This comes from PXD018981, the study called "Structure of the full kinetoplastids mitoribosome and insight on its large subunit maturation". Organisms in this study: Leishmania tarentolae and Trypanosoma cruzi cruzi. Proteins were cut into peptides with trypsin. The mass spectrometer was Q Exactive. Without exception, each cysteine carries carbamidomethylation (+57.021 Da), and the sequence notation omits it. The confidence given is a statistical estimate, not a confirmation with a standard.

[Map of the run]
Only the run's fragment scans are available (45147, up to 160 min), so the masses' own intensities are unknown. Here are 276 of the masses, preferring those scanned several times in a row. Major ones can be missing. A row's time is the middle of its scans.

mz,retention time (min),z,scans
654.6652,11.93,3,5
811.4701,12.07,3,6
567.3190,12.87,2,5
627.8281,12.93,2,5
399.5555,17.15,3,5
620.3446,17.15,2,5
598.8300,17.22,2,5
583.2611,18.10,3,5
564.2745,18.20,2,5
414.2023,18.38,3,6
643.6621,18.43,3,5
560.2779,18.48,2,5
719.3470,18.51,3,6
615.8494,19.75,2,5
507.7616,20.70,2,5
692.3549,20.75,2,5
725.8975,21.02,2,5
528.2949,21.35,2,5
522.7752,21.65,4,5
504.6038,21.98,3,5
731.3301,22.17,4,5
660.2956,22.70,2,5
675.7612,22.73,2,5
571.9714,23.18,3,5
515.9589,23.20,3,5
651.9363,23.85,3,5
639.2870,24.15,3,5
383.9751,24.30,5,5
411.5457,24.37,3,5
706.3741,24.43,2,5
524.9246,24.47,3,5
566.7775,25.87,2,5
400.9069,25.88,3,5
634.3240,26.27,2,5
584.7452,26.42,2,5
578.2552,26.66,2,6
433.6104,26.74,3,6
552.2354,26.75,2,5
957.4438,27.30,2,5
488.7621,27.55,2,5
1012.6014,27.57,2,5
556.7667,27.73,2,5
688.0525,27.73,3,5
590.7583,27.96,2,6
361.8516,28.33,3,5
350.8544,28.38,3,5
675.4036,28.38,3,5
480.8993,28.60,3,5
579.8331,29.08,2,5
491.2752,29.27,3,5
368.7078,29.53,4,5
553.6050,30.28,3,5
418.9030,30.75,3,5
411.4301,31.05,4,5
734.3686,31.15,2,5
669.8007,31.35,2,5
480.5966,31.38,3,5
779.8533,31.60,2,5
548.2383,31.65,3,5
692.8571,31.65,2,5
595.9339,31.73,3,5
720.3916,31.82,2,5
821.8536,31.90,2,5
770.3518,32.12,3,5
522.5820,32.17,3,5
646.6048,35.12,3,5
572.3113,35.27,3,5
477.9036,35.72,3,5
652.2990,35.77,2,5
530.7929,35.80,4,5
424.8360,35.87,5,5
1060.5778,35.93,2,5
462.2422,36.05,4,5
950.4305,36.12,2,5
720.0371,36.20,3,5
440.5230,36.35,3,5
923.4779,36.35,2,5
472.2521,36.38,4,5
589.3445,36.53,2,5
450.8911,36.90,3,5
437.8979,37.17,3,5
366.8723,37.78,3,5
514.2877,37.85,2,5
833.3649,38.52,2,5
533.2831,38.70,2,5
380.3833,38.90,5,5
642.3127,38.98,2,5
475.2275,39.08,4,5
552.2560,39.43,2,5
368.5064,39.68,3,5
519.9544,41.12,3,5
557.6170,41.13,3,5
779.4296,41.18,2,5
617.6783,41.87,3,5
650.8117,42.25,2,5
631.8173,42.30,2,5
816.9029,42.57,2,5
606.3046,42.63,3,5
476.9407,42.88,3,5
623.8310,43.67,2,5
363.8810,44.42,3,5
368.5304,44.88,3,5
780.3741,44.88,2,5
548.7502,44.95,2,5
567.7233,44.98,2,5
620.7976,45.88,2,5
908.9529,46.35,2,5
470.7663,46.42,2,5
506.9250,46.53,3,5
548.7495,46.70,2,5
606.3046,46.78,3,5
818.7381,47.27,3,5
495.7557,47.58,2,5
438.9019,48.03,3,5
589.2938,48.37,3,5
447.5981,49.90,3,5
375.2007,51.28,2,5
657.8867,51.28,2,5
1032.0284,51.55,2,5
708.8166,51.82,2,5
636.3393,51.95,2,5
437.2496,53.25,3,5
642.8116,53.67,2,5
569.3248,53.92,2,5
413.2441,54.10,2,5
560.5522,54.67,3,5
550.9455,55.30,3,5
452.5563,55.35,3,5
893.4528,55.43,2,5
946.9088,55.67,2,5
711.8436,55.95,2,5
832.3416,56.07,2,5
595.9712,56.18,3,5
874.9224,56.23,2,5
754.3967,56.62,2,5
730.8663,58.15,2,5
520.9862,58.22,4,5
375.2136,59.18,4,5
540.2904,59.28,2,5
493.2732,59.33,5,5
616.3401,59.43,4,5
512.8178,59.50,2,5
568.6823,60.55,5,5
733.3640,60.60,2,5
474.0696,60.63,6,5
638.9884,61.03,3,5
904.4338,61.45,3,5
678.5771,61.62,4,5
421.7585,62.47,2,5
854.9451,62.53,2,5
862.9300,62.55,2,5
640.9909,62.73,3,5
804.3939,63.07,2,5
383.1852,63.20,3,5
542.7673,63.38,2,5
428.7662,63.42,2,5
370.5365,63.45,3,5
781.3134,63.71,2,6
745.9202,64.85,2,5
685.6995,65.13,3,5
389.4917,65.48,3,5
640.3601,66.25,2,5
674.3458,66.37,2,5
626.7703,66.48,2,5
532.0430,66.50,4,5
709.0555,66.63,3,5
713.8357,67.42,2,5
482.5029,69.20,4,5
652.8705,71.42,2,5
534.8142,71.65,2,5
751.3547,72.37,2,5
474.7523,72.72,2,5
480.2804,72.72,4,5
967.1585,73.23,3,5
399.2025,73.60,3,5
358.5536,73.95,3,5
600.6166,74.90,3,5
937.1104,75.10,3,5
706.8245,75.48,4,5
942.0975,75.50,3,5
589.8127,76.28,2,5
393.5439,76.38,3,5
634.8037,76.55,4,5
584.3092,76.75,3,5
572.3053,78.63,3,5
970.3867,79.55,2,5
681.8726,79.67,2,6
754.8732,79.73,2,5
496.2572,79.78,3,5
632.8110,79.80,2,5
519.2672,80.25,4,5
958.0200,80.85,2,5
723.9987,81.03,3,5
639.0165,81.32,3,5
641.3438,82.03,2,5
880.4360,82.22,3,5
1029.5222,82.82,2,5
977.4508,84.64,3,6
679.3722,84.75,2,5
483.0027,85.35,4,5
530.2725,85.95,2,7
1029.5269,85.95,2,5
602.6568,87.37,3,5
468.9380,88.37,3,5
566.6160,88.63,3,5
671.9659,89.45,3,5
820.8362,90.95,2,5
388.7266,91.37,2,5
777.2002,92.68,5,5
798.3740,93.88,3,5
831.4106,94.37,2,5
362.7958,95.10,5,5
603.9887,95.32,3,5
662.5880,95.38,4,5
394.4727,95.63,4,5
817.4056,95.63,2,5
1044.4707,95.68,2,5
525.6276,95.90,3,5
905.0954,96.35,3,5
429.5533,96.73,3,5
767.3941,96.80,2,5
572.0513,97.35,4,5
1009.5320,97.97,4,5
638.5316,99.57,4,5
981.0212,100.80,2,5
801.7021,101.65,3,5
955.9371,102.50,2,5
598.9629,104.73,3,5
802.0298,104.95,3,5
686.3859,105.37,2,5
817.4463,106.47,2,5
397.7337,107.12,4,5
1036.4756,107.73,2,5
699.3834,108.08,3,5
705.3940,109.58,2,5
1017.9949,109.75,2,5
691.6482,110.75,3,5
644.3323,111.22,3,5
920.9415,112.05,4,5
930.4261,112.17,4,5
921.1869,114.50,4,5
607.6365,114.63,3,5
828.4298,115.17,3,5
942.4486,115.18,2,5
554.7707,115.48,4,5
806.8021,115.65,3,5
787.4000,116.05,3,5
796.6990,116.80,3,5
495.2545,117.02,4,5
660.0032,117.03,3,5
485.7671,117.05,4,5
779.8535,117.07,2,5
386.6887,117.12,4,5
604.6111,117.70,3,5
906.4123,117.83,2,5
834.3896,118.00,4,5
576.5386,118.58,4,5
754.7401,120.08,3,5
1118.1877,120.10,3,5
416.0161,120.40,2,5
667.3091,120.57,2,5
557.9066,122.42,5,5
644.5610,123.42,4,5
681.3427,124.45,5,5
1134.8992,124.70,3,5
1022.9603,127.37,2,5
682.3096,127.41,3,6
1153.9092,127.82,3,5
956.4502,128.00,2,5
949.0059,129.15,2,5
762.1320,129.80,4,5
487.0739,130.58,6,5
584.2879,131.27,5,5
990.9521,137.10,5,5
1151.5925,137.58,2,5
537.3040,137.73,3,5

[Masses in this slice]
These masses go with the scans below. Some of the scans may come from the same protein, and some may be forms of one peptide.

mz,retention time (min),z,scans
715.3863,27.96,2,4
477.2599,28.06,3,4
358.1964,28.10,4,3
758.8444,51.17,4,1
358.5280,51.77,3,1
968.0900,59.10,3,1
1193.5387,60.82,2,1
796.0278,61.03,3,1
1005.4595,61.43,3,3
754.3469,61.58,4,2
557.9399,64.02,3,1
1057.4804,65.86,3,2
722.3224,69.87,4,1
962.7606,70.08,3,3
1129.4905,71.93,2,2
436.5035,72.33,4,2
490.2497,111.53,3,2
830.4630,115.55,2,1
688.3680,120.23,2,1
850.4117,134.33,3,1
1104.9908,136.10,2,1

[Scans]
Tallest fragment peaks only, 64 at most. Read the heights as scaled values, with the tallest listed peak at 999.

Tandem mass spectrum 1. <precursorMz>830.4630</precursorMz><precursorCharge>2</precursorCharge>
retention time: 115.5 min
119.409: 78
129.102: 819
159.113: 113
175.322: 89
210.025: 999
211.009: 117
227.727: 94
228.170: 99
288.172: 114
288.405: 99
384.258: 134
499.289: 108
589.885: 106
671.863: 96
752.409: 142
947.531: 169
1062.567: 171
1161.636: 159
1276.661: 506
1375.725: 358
Putative IDs: {"GVKVDVDTMNVLLTR": "90%"}
From: Uncharacterized protein (C3747_146g35, A0A2V2W7M5, Trypanosoma cruzi)
Peak labels:
- 129.102: a2
- 228.170: internal-VK
- 384.258: b4
- 499.289: b5
- 752.409: y13^2
- 947.531: y8
- 1062.567: y9
- 1161.636: y10
- 1276.661: y11
- 1375.725: y12

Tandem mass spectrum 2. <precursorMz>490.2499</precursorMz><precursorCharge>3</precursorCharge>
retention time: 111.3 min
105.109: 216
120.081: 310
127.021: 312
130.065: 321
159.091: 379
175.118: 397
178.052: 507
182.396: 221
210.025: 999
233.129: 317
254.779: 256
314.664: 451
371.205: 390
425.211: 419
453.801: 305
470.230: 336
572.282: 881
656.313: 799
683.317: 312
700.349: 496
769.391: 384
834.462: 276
Putative IDs: {"TPRDWLQFSYR": "99%"}
From: Uncharacterized protein (C3747_146g35, A0A2V2W7M5, Trypanosoma cruzi)
Peak labels:
- 120.081: imm. F
- 159.091: imm. W
- 175.118: y1
- 425.211: y3
- 470.230: b4
- 572.282: y4
- 656.313: b5
- 683.317: y5-17
- 700.349: y5
- 769.391: b6

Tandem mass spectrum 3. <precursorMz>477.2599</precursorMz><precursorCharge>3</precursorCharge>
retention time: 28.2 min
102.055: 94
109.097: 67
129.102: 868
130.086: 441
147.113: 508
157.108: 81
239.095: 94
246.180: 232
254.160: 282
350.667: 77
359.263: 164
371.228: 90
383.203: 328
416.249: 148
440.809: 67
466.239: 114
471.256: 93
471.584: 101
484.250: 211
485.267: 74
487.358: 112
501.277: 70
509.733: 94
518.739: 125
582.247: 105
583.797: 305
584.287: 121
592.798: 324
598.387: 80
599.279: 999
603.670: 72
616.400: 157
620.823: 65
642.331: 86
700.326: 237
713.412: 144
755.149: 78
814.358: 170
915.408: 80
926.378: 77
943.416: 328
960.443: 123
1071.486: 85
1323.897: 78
Putative IDs: {"RPETDTNEKLVK": "99%"}
From: Uncharacterized protein (C3747_146g35, A0A2V2W7M5, Trypanosoma cruzi)
Peak labels:
- 102.055: imm. E
- 129.102: y1-18
- 130.086: y1-17
- 147.113: y1
- 246.180: y2
- 254.160: b2
- 350.667: b6^2
- 359.263: y3
- 371.228: internal-EKL
- 383.203: b3
- 416.249: y7^2
- 466.239: b4-18
- 471.256: parent-18^3
- 471.584: parent-17^3
- 484.250: b4
- 485.267: internal-NEKL
- 487.358: y4
- 582.247: b5-17
- 583.797: b10-18^2
- 584.287: b10-17^2
- 592.798: b10^2
- 598.387: y5-18
- 599.279: b5
- 616.400: y5
- 642.331: b11^2
- 700.326: b6
- 713.412: y6-17
- 814.358: b7
- 915.408: a8
- 926.378: b8-17
- 943.416: b8

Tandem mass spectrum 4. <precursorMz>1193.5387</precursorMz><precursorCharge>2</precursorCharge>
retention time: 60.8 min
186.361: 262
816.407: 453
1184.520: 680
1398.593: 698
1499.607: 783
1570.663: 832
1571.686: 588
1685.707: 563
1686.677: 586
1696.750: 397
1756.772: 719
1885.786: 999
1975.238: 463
Putative IDs: {"KTSAIEADATSGSGSTTMEEEQR": "90%"}
From: Uncharacterized protein (C3747_146g35, A0A2V2W7M5, Trypanosoma cruzi)
Peak labels:
- 816.407: b8
- 1184.520: parent-18^2
- 1398.593: y13
- 1499.607: y14
- 1570.663: y15
- 1685.707: y16
- 1696.750: b18
- 1885.786: y18

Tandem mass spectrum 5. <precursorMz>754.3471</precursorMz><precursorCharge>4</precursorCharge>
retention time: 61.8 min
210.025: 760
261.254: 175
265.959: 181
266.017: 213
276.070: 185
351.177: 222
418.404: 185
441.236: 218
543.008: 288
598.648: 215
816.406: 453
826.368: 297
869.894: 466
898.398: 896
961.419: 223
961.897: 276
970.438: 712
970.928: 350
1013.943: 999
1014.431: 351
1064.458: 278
Putative IDs: {"KTSAIEADATSGSGSTTMEEEQRQQSER": "90%"}
From: Uncharacterized protein (C3747_146g35, A0A2V2W7M5, Trypanosoma cruzi)
Peak labels:
- 816.406: b8
- 826.368: y13^2
- 869.894: y14^2
- 898.398: y15^2
- 961.419: y17-18^2
- 961.897: y17-17^2
- 970.438: y17^2
- 1013.943: y18^2
- 1064.458: y19^2

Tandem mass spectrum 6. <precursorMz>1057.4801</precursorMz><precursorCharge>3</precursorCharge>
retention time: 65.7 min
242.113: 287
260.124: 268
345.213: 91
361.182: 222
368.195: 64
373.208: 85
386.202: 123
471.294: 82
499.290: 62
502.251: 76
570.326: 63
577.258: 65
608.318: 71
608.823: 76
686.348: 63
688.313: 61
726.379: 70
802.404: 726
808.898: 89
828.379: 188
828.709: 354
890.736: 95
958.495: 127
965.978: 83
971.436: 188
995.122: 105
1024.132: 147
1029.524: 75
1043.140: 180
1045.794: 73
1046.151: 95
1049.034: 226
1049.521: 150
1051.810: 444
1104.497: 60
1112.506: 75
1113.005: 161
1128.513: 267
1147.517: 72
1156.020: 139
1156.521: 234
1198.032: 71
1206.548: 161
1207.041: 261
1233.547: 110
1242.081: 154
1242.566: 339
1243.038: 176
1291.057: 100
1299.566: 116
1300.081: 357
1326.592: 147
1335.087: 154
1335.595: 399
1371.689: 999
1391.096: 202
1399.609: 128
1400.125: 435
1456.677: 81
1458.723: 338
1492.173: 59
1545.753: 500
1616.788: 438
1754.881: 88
Putative IDs: {"TSAIEADATSGSGSTTMEEEQRQQSERQR": "90%"}
From: Uncharacterized protein (C3747_146g35, A0A2V2W7M5, Trypanosoma cruzi)
Peak labels:
- 242.113: b3-18
- 260.124: b3
- 345.213: a4
- 373.208: b4
- 502.251: b5
- 608.318: y9^2
- 608.823: y9^2+i
- 688.313: b7
- 1051.810: parent-17^3
- 1112.506: y19^2
- 1113.005: y19^2+i
- 1147.517: y20-17^2
- 1156.020: y20^2
- 1156.521: y20^2+i
- 1198.032: y21-17^2
- 1206.548: y21^2
- 1207.041: y21^2+i
- 1233.547: y22-17^2
- 1242.081: y22^2
- 1291.057: y23-17^2
- 1299.566: y23^2
- 1326.592: y24-17^2
- 1335.087: y24^2
- 1335.595: y24^2+i
- 1391.096: y25-17^2
- 1399.609: y25^2
- 1456.677: y11-17
Probably mixed in: LANSLASSPSGTAGVPKTDGER/2 at m/z 1058.04, with y3 361.182, b4 386.202, b5 499.290, b6 570.326, y5 577.258, y7 802.404, y9 958.495, y10 1029.524, y14 1371.689, y15 1458.723, y16 1545.753, y17 1616.788, b19 1754.881

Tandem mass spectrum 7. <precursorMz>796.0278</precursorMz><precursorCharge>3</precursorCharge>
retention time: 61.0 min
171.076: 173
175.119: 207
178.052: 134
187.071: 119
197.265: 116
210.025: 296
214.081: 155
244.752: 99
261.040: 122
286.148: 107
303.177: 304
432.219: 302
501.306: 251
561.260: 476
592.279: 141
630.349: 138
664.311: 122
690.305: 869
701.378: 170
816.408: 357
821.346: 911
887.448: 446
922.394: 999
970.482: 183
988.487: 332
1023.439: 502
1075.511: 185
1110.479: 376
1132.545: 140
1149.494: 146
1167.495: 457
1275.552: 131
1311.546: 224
Putative IDs: {"KTSAIEADATSGSGSTTMEEEQR": "99%"}
From: Uncharacterized protein (C3747_146g35, A0A2V2W7M5, Trypanosoma cruzi)
Peak labels:
- 175.119: y1
- 187.071: internal-AD
- 286.148: y2-17
- 303.177: y2
- 432.219: y3
- 501.306: b5
- 561.260: y4
- 630.349: b6
- 690.305: y5
- 701.378: b7
- 816.408: b8
- 821.346: y6
- 887.448: b9
- 922.394: y7
- 970.482: b10-18
- 988.487: b10
- 1023.439: y8
- 1110.479: y9
- 1132.545: b12
- 1149.494: y10-18
- 1167.495: y10
- 1311.546: y12

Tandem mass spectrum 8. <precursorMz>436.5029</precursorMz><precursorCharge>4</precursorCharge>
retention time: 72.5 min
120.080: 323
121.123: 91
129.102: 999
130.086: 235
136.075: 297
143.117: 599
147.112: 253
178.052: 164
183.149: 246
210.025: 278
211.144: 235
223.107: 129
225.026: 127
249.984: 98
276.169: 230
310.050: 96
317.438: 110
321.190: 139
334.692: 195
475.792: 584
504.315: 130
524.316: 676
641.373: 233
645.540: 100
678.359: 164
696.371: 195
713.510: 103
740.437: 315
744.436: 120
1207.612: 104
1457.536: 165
Putative IDs: {"GLFKSYPPLVHASAKK": "90%"}
From: Uncharacterized protein (C3747_146g35, A0A2V2W7M5, Trypanosoma cruzi)
Peak labels:
- 120.080: imm. F
- 129.102: y1-18
- 130.086: y1-17
- 136.075: imm. Y
- 143.117: a2
- 147.112: y1
- 183.149: internal-PL-28
- 211.144: internal-PL
- 276.169: internal-FK
- 321.190: y6^2
- 475.792: y9^2
- 504.315: y5
- 524.316: y10^2
- 641.373: y6
- 678.359: b6-18
- 696.371: b6
- 740.437: y7

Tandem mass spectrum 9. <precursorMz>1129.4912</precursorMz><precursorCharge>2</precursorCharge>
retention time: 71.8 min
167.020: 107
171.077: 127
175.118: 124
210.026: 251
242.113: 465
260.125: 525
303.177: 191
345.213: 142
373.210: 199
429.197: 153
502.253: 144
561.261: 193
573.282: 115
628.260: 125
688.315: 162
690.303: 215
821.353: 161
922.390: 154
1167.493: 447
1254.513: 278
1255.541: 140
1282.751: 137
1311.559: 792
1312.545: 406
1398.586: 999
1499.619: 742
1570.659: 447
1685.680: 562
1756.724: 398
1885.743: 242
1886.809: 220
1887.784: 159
Compared with scan 7, the neutral mass is about 128.09 Da lighter. Recurring here: scan 7's y1, y2, y4, y5, y6, y7, y10 and y12. Moved by the same mass: that scan's b5 to 373.210 (b4 here), b6 to 502.253 (b5 here), b7 to 573.282 (b6 here), b8 to 688.315 (b7 here).
Putative IDs: {"TSAIEADATSGSGSTTMEEEQR": "99%"}
From: Uncharacterized protein (C3747_146g35, A0A2V2W7M5, Trypanosoma cruzi)
Peak labels:
- 171.077: b2-18
- 175.118: y1
- 242.113: b3-18
- 260.125: b3
- 303.177: y2
- 345.213: a4
- 373.210: b4
- 429.197: internal-IEAD
- 502.253: b5
- 561.261: y4
- 573.282: b6
- 688.315: b7
- 690.303: y5
- 821.353: y6
- 922.390: y7
- 1167.493: y10
- 1254.513: y11
- 1311.559: y12
- 1398.586: y13
- 1499.619: y14
- 1570.659: y15
- 1685.680: y16
- 1756.724: y17
- 1885.743: y18

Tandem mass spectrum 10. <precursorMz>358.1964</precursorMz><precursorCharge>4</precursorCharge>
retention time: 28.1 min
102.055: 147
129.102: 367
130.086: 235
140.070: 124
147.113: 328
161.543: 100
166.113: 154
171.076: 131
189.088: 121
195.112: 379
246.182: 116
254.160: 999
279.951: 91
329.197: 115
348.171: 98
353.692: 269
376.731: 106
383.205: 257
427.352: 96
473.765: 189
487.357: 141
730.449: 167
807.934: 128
Same neutral mass as scan 3, in a different charge state and at about the same time. Recurring here: scan 3's b2, b3, y1, y2 and y4.
Putative IDs: {"RPETDTNEKLVK": "99%"}
From: Uncharacterized protein (C3747_146g35, A0A2V2W7M5, Trypanosoma cruzi)
Peak labels:
- 102.055: imm. E
- 129.102: y1-18
- 130.086: y1-17
- 147.113: y1
- 246.182: y2
- 254.160: b2
- 353.692: parent-18^4
- 383.205: b3
- 473.765: y8^2
- 487.357: y4
- 730.449: y6

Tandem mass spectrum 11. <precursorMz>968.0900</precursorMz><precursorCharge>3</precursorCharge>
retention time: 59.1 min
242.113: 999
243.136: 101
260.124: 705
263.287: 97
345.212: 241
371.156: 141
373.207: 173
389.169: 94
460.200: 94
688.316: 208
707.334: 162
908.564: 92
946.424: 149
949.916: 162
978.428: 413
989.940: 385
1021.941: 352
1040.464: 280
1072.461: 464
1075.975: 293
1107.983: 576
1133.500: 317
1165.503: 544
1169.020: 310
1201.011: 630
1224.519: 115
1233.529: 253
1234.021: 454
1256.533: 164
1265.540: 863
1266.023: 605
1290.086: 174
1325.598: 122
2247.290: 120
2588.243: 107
Against scan 6, this peptide measures about 268.17 Da lighter. Recurring here: that scan's b3, b4 and b7. Shifted by that mass, divided by the ion's charge: that scan's y19^2 to 978.428 (y17^2 here), y20^2 to 1021.941 (y18^2 here), y21^2 to 1072.461 (y19^2 here), y22^2 to 1107.983 (y20^2 here), y23^2 to 1165.503 (y21^2 here).
Putative IDs: {"TSAIEADATSGSGSTTM[+15.9949]EEEQRQQSER": "90%"}
From: Uncharacterized protein (C3747_146g35, A0A2V2W7M5, Trypanosoma cruzi)
Peak labels:
- 242.113: b3-18
- 243.136: internal-IE
- 260.124: b3
- 345.212: a4
- 373.207: b4
- 688.316: b7
- 946.424: y17-64^2
- 949.916: y16^2
- 978.428: y17^2
- 989.940: y18-64^2
- 1021.941: y18^2
- 1040.464: y19-64^2
- 1072.461: y19^2
- 1107.983: y20^2
- 1133.500: y21-64^2
- 1165.503: y21^2
- 1169.020: y22-64^2
- 1201.011: y22^2
- 1233.529: y23-64^2
- 1234.021: y23-64^2+i
- 1256.533: b24^2
- 1265.540: y23^2

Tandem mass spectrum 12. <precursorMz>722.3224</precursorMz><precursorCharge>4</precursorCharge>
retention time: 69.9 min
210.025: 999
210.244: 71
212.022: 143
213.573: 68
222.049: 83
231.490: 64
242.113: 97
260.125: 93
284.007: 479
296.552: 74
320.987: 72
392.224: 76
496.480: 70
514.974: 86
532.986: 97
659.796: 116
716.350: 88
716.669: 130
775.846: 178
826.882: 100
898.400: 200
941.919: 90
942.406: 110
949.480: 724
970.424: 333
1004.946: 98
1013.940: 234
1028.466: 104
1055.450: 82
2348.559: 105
Compared with scan 11, the neutral mass is about 15.99 Da lighter. Recurring here: scan 11's b3. Shifted by that mass, divided by the ion's charge: that scan's y16^2 to 941.919, y17^2 to 970.424, y18^2 to 1013.940.
Putative IDs: {"TSAIEADATSGSGSTTMEEEQRQQSER": "90%"}
From: Uncharacterized protein (C3747_146g35, A0A2V2W7M5, Trypanosoma cruzi)
Peak labels:
- 242.113: b3-18
- 260.125: b3
- 659.796: y10^2
- 775.846: y12^2
- 898.400: y15^2
- 941.919: y16^2
- 970.424: y17^2
- 1004.946: y18-18^2
- 1013.940: y18^2
- 1055.450: y19-18^2

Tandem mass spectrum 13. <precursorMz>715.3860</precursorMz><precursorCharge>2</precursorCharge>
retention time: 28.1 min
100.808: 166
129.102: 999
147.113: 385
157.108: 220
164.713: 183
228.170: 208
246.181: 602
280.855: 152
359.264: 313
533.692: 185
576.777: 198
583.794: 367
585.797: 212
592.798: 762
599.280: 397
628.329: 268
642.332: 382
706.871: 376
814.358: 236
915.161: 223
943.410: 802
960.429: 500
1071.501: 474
Same neutral mass as scan 3, at another charge and at about the same time. Recurring here: that scan's b5, b8, b10^2, b11^2, y1, y2 and y3.
Putative IDs: {"RPETDTNEKLVK": "99%"}
From: Uncharacterized protein (C3747_146g35, A0A2V2W7M5, Trypanosoma cruzi)
Peak labels:
- 129.102: y1-18
- 147.113: y1
- 228.170: y2-18
- 246.181: y2
- 359.264: y3
- 583.794: b10-18^2
- 592.798: b10^2
- 599.280: b5
- 628.329: y11-18^2
- 642.332: b11^2
- 706.871: parent-17^2
- 943.410: b8
- 1071.501: b9

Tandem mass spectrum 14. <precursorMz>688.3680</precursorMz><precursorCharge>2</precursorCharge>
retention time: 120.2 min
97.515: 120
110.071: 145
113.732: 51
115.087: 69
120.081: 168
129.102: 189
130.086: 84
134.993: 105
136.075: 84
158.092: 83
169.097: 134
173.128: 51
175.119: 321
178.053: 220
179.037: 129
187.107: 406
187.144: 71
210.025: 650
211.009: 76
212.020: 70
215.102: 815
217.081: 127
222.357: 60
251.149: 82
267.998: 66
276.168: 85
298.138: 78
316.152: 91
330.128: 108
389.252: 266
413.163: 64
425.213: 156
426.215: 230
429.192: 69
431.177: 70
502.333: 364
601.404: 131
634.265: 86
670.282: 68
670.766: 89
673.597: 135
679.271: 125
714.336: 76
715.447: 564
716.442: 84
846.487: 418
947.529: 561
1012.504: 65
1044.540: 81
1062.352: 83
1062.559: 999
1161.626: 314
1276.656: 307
Relative to scan 1, the neutral mass is about 284.19 Da lighter. The peaks in common include scan 1's y8, y9, y10 and y11. Shifted by that mass: scan 1's b5 to 215.102 (b2 here).
Putative IDs: {"VDVDTMNVLLTR": "99%"}
From: Uncharacterized protein (C3747_146g35, A0A2V2W7M5, Trypanosoma cruzi)
Peak labels:
- 158.092: y1-17
- 175.119: y1
- 187.107: a2
- 215.102: b2
- 217.081: internal-DT
- 276.168: y2
- 298.138: internal-VDT-18
- 316.152: internal-VDT
- 330.128: internal-DVD
- 389.252: y3
- 429.192: b4
- 431.177: internal-DVDT
- 502.333: y4
- 601.404: y5
- 715.447: y6
- 846.487: y7
- 947.529: y8
- 1044.540: y9-18
- 1062.559: y9
- 1161.626: y10
- 1276.656: y11

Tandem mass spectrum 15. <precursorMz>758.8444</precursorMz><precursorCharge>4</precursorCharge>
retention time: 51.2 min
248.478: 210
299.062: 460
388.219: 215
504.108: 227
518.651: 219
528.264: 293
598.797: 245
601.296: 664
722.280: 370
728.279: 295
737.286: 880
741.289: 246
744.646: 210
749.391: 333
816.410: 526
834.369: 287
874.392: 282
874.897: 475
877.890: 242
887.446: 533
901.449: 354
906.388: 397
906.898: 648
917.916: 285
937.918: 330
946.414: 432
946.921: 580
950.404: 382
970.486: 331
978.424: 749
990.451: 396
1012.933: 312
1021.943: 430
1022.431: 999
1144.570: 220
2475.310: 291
Putative IDs: {"KTSAIEADATSGSGSTTM[+15.9949]EEEQRQQSER with an M+2 precursor": "90%"}
From: Uncharacterized protein (C3747_146g35, A0A2V2W7M5, Trypanosoma cruzi)
Peak labels:
- 388.219: b4
- 601.296: b13-18^2
- 816.410: b8
- 834.369: y13^2
- 874.392: y15-64^2
- 874.897: y15-64^2+i
- 877.890: y14^2
- 887.446: b9
- 906.388: y15^2
- 970.486: b10-18
- 978.424: y17^2
- 1012.933: y18-18^2
- 1021.943: y18^2

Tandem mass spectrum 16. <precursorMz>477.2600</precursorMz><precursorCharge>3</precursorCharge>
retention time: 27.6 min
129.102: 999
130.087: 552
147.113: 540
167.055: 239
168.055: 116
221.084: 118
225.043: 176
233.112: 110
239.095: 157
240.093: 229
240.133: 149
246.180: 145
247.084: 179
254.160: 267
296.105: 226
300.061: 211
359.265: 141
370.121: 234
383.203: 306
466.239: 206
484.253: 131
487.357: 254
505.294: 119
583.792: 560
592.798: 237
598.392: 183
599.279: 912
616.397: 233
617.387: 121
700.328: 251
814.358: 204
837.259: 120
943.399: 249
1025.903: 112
The same precursor as scan 3. Shared peaks include scan 3's b7, b8, b10^2, y1, y2, y3, y4 and y5.
Putative IDs: {"RPETDTNEKLVK": "99%"}
From: Uncharacterized protein (C3747_146g35, A0A2V2W7M5, Trypanosoma cruzi)
Peak labels:
- 129.102: y1-18
- 130.087: y1-17
- 147.113: y1
- 246.180: y2
- 254.160: b2
- 359.265: y3
- 383.203: b3
- 466.239: b4-18
- 484.253: b4
- 487.357: y4
- 583.792: b10-18^2
- 592.798: b10^2
- 598.392: y5-18
- 599.279: b5
- 616.397: y5
- 700.328: b6
- 814.358: b7
- 943.399: b8

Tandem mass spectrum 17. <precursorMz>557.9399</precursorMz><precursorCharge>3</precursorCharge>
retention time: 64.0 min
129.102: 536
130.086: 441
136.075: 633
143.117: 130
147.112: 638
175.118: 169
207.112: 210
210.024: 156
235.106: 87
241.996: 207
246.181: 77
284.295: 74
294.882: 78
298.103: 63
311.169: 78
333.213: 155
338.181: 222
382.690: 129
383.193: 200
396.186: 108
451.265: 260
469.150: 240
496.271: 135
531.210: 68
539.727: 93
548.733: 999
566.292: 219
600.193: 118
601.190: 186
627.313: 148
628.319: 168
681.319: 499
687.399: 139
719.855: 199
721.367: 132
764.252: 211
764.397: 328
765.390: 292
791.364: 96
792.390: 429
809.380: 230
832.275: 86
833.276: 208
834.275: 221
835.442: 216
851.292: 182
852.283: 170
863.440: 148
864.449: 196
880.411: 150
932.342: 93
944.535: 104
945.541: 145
Putative IDs: {"YAVRGSSAAQDDLYR": "99%"}
From: Uncharacterized protein (C3747_146g35, A0A2V2W7M5, Trypanosoma cruzi)
Peak labels:
- 136.075: imm. Y
- 175.118: y1
- 207.112: a2
- 235.106: b2
- 338.181: y2
- 396.186: y6-18^2
- 451.265: y3
- 566.292: y4
- 681.319: y5
- 721.367: b7
- 764.397: a8
- 791.364: y6-18
- 792.390: b8
- 809.380: y6
- 835.442: a9
- 863.440: b9
- 880.411: y7

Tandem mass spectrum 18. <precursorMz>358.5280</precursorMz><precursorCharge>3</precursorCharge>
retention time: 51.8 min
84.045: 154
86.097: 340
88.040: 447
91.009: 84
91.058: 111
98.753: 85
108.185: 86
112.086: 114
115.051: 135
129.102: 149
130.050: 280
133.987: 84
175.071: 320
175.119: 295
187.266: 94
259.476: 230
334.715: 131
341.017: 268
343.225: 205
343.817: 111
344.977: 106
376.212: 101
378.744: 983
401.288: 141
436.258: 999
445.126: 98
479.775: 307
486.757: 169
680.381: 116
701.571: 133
Putative IDs: {"DSDAQRLLR": "99%"}
From: Uncharacterized protein (C3747_146g35, A0A2V2W7M5, Trypanosoma cruzi)
Peak labels:
- 84.045: imm. Q-17
- 86.097: imm. L/I
- 88.040: a1
- 112.086: imm. R-17
- 175.071: a2
- 175.119: y1
- 334.715: y5-17^2
- 343.225: y5^2
- 378.744: y6^2
- 401.288: y3
- 436.258: y7^2
- 479.775: y8^2

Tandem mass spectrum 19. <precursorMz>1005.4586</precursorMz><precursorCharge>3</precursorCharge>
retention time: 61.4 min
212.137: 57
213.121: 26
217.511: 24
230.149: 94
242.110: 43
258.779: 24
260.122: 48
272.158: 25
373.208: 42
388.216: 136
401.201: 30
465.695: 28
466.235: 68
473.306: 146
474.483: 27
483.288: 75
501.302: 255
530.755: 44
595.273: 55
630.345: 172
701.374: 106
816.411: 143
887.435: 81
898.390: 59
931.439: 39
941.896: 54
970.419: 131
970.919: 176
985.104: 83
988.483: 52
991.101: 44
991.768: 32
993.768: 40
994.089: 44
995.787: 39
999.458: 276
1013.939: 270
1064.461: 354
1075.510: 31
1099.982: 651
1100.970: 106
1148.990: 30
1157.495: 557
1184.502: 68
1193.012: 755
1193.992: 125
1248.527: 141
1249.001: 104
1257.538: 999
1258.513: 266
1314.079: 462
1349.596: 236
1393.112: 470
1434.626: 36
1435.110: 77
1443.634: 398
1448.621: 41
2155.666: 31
The same neutral mass as scan 5, at another charge and at about the same time. Recurring here: that scan's b8, y15^2, y17^2, y18^2 and y19^2.
Putative IDs: {"KTSAIEADATSGSGSTTMEEEQRQQSER": "99%"}
From: Uncharacterized protein (C3747_146g35, A0A2V2W7M5, Trypanosoma cruzi)
Peak labels:
- 212.137: b2-18
- 213.121: b2-17
- 230.149: b2
- 260.122: internal-TSA
- 272.158: internal-SAI
- 373.208: internal-TSAI
- 388.216: b4
- 401.201: internal-SAIE
- 466.235: y7^2
- 473.306: a5
- 483.288: b5-18
- 501.302: b5
- 530.755: y8^2
- 595.273: y9^2
- 630.345: b6
- 701.374: b7
- 816.411: b8
- 887.435: b9
- 898.390: y15^2
- 941.896: y16^2
- 970.419: y17^2
- 970.919: y17^2+i
- 988.483: b10
- 999.458: parent-18^3
- 1013.939: y18^2
- 1064.461: y19^2
- 1075.510: b11
- 1099.982: y20^2
- 1148.990: y21-17^2
- 1157.495: y21^2
- 1184.502: y22-17^2
- 1193.012: y22^2
- 1248.527: y23-18^2
- 1249.001: y23-17^2
- 1257.538: y23^2
- 1314.079: y24^2
- 1349.596: y25^2
- 1393.112: y26^2
- 1434.626: y27-18^2
- 1435.110: y27-17^2
- 1443.634: y27^2

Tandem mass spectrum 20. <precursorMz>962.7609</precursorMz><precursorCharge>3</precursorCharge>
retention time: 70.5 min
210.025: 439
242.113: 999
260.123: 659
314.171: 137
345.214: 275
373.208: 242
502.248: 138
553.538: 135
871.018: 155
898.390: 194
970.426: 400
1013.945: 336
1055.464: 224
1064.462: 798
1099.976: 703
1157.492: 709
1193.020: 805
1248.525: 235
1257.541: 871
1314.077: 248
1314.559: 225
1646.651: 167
Same neutral mass as scan 12, at another charge. Recurring here: scan 12's b3, y15^2, y17^2 and y18^2.
Putative IDs: {"TSAIEADATSGSGSTTMEEEQRQQSER": "90%"}
From: Uncharacterized protein (C3747_146g35, A0A2V2W7M5, Trypanosoma cruzi)
Peak labels:
- 242.113: b3-18
- 260.123: b3
- 314.171: internal-AIE
- 345.214: a4
- 373.208: b4
- 502.248: b5
- 898.390: y15^2
- 970.426: y17^2
- 1013.945: y18^2
- 1055.464: y19-18^2
- 1064.462: y19^2
- 1099.976: y20^2
- 1157.492: y21^2
- 1193.020: y22^2
- 1248.525: b24^2
- 1257.541: y23^2
- 1314.077: y24^2

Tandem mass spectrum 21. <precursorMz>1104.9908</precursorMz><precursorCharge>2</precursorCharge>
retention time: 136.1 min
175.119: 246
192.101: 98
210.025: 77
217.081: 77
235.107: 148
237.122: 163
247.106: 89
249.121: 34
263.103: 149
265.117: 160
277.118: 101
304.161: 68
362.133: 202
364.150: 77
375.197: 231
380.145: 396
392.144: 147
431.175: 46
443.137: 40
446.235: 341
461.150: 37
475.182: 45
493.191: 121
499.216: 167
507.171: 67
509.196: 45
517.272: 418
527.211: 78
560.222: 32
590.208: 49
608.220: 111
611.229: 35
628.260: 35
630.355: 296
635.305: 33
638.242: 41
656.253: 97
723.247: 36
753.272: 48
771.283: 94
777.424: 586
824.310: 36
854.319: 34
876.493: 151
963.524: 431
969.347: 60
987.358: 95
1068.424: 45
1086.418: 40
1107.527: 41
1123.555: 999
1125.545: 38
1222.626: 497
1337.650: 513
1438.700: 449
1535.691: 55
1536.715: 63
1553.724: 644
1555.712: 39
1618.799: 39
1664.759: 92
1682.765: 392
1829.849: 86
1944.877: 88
Putative IDs: {"YTDFEDTDVCSVFLAAAER": "99%"}
From: Uncharacterized protein (C3747_146g35, A0A2V2W7M5, Trypanosoma cruzi)
Peak labels:
- 175.119: y1
- 217.081: internal-TD
- 235.107: internal-DF-28
- 237.122: a2
- 247.106: b2-18
- 249.121: internal-FE-28
- 263.103: internal-DF
- 265.117: b2
- 277.118: internal-FE
- 304.161: y2
- 362.133: b3-18
- 364.150: internal-TDF
- 375.197: y3
- 380.145: b3
- 392.144: internal-DFE
- 431.175: internal-DTDV
- 446.235: y4
- 461.150: internal-EDTD
- 493.191: internal-TDFE
- 499.216: a4
- 507.171: internal-DFED
- 517.272: y5
- 527.211: b4
- 628.260: a5
- 630.355: y6
- 638.242: b5-18
- 656.253: b5
- 753.272: b6-18
- 771.283: b6
- 777.424: y7
- 854.319: b7-18
- 876.493: y8
- 963.524: y9
- 969.347: b8-18
- 987.358: b8
- 1086.418: b9
- 1123.555: y10
- 1222.626: y11
- 1337.650: y12
- 1438.700: y13
- 1553.724: y14
- 1664.759: y15-18
- 1682.765: y15
- 1829.849: y16
- 1944.877: y17

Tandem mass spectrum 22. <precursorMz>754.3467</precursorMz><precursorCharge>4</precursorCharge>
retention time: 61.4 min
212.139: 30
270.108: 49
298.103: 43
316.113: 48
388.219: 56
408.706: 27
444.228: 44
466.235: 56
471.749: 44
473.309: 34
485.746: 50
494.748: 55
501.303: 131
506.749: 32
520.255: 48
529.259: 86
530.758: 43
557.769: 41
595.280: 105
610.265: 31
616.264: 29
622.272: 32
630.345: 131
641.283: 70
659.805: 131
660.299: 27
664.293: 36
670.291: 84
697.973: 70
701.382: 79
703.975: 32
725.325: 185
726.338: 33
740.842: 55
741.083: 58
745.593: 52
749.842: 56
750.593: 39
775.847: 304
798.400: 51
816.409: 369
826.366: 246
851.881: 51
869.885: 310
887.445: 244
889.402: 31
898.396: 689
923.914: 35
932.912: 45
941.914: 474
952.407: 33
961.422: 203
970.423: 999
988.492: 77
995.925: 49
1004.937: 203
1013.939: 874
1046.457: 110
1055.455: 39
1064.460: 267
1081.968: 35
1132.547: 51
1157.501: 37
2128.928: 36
The same precursor as scan 5 and at about the same time. Shared peaks include scan 5's b8, y13^2, y14^2, y15^2, y17^2, y18^2 and y19^2.
Putative IDs: {"KTSAIEADATSGSGSTTMEEEQRQQSER": "99%"}
From: Uncharacterized protein (C3747_146g35, A0A2V2W7M5, Trypanosoma cruzi)
Peak labels:
- 212.139: b2-18
- 298.103: internal-EAD-18
- 316.113: internal-EAD
- 388.219: b4
- 408.706: b8^2
- 444.228: b9^2
- 466.235: y7^2
- 473.309: a5
- 485.746: b10-18^2
- 494.748: b10^2
- 501.303: b5
- 529.259: b11-18^2
- 530.758: y8^2
- 557.769: b12-18^2
- 595.280: y9^2
- 630.345: b6
- 659.805: y10^2
- 701.382: b7
- 725.325: y11^2
- 749.842: parent-18^4
- 775.847: y12^2
- 798.400: b8-18
- 816.409: b8
- 826.366: y13^2
- 869.885: y14^2
- 887.445: b9
- 898.396: y15^2
- 932.912: y16-18^2
- 941.914: y16^2
- 961.422: y17-18^2
- 970.423: y17^2
- 988.492: b10
- 1004.937: y18-18^2
- 1013.939: y18^2
- 1055.455: y19-18^2
- 1064.460: y19^2
- 1132.547: b12
- 1157.501: y21^2

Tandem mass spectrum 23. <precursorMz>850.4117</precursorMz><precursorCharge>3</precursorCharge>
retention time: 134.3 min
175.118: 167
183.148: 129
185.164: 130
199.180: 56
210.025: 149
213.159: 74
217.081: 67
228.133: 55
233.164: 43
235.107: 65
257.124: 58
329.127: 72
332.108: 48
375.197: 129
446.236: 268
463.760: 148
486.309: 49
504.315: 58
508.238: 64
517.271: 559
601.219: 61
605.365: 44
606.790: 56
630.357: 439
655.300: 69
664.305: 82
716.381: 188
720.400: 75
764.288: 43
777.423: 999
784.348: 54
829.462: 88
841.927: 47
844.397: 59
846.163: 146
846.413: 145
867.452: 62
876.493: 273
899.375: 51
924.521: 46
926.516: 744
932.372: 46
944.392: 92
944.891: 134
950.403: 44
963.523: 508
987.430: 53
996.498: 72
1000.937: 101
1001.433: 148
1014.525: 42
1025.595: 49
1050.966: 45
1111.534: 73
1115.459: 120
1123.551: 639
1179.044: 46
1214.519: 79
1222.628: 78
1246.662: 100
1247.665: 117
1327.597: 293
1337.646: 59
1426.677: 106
Relative to scan 21, this peptide measures about 340.25 Da heavier. Shared peaks include scan 21's y5, y6, y7, y8, y9, y10, y11 and y12. Moved by the same mass: scan 21's b2 to 605.365 (b5 here), b3 to 720.400 (b6 here), b4 to 867.452 (b7 here), b5 to 996.498 (b8 here), b6 to 1111.534 (b9 here).
Putative IDs: {"LVKYTDFEDTDVCSVFLAAAER": "99%"}
From: Uncharacterized protein (C3747_146g35, A0A2V2W7M5, Trypanosoma cruzi)
Peak labels:
- 175.118: y1
- 185.164: a2
- 213.159: b2
- 217.081: internal-TD
- 332.108: internal-DTD
- 375.197: y3
- 446.236: y4
- 486.309: b4-18
- 504.315: b4
- 508.238: internal-KYTD
- 517.271: y5
- 605.365: b5
- 606.790: b10^2
- 630.357: y6
- 655.300: b11-18^2
- 664.305: b11^2
- 720.400: b6
- 777.423: y7
- 844.397: parent-18^3
- 867.452: b7
- 876.493: y8
- 963.523: y9
- 996.498: b8
- 1111.534: b9
- 1123.551: y10
- 1179.044: b21-18^2
- 1222.628: y11
- 1327.597: b11
- 1337.646: y12
- 1426.677: b12

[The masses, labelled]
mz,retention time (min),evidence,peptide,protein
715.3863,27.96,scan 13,RPETDTNEKLVK,Uncharacterized protein (A0A2V2W7M5)
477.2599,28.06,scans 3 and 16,RPETDTNEKLVK,Uncharacterized protein (A0A2V2W7M5)
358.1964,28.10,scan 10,RPETDTNEKLVK,Uncharacterized protein (A0A2V2W7M5)
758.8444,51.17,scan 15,KTSAIEADATSGSGSTTM[+15.9949]EEEQRQQSER with an M+2 precursor,Uncharacterized protein (A0A2V2W7M5)
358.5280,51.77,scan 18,DSDAQRLLR,Uncharacterized protein (A0A2V2W7M5)
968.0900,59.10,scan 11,TSAIEADATSGSGSTTM[+15.9949]EEEQRQQSER,Uncharacterized protein (A0A2V2W7M5)
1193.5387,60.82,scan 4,KTSAIEADATSGSGSTTMEEEQR,Uncharacterized protein (A0A2V2W7M5)
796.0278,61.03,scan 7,KTSAIEADATSGSGSTTMEEEQR,Uncharacterized protein (A0A2V2W7M5)
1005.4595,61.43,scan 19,KTSAIEADATSGSGSTTMEEEQRQQSER,Uncharacterized protein (A0A2V2W7M5)
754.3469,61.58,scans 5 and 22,KTSAIEADATSGSGSTTMEEEQRQQSER,Uncharacterized protein (A0A2V2W7M5)
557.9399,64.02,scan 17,YAVRGSSAAQDDLYR,Uncharacterized protein (A0A2V2W7M5)
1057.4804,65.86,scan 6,TSAIEADATSGSGSTTMEEEQRQQSERQR,Uncharacterized protein (A0A2V2W7M5)
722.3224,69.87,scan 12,TSAIEADATSGSGSTTMEEEQRQQSER,Uncharacterized protein (A0A2V2W7M5)
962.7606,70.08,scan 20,TSAIEADATSGSGSTTMEEEQRQQSER,Uncharacterized protein (A0A2V2W7M5)
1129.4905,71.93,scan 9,TSAIEADATSGSGSTTMEEEQR,Uncharacterized protein (A0A2V2W7M5)
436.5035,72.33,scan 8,GLFKSYPPLVHASAKK,Uncharacterized protein (A0A2V2W7M5)
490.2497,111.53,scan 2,TPRDWLQFSYR,Uncharacterized protein (A0A2V2W7M5)
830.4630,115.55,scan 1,GVKVDVDTMNVLLTR,Uncharacterized protein (A0A2V2W7M5)
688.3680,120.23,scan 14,VDVDTMNVLLTR,Uncharacterized protein (A0A2V2W7M5)
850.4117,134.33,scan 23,LVKYTDFEDTDVCSVFLAAAER,Uncharacterized protein (A0A2V2W7M5)
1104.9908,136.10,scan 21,YTDFEDTDVCSVFLAAAER,Uncharacterized protein (A0A2V2W7M5)

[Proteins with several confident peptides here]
- Scans 1, 2, 3, 4, 5, 6, 7, 8, 9, 10, 11, 12, 13, 14, 15, 16, 17, 18, 19, 20, 21, 22 and 23: 14 peptides of Uncharacterized protein (C3747_146g35, A0A2V2W7M5, Trypanosoma cruzi). These scans cover residues 54-64, 94-108, 261-291, 345-368 and 404-448 of its 677 residues.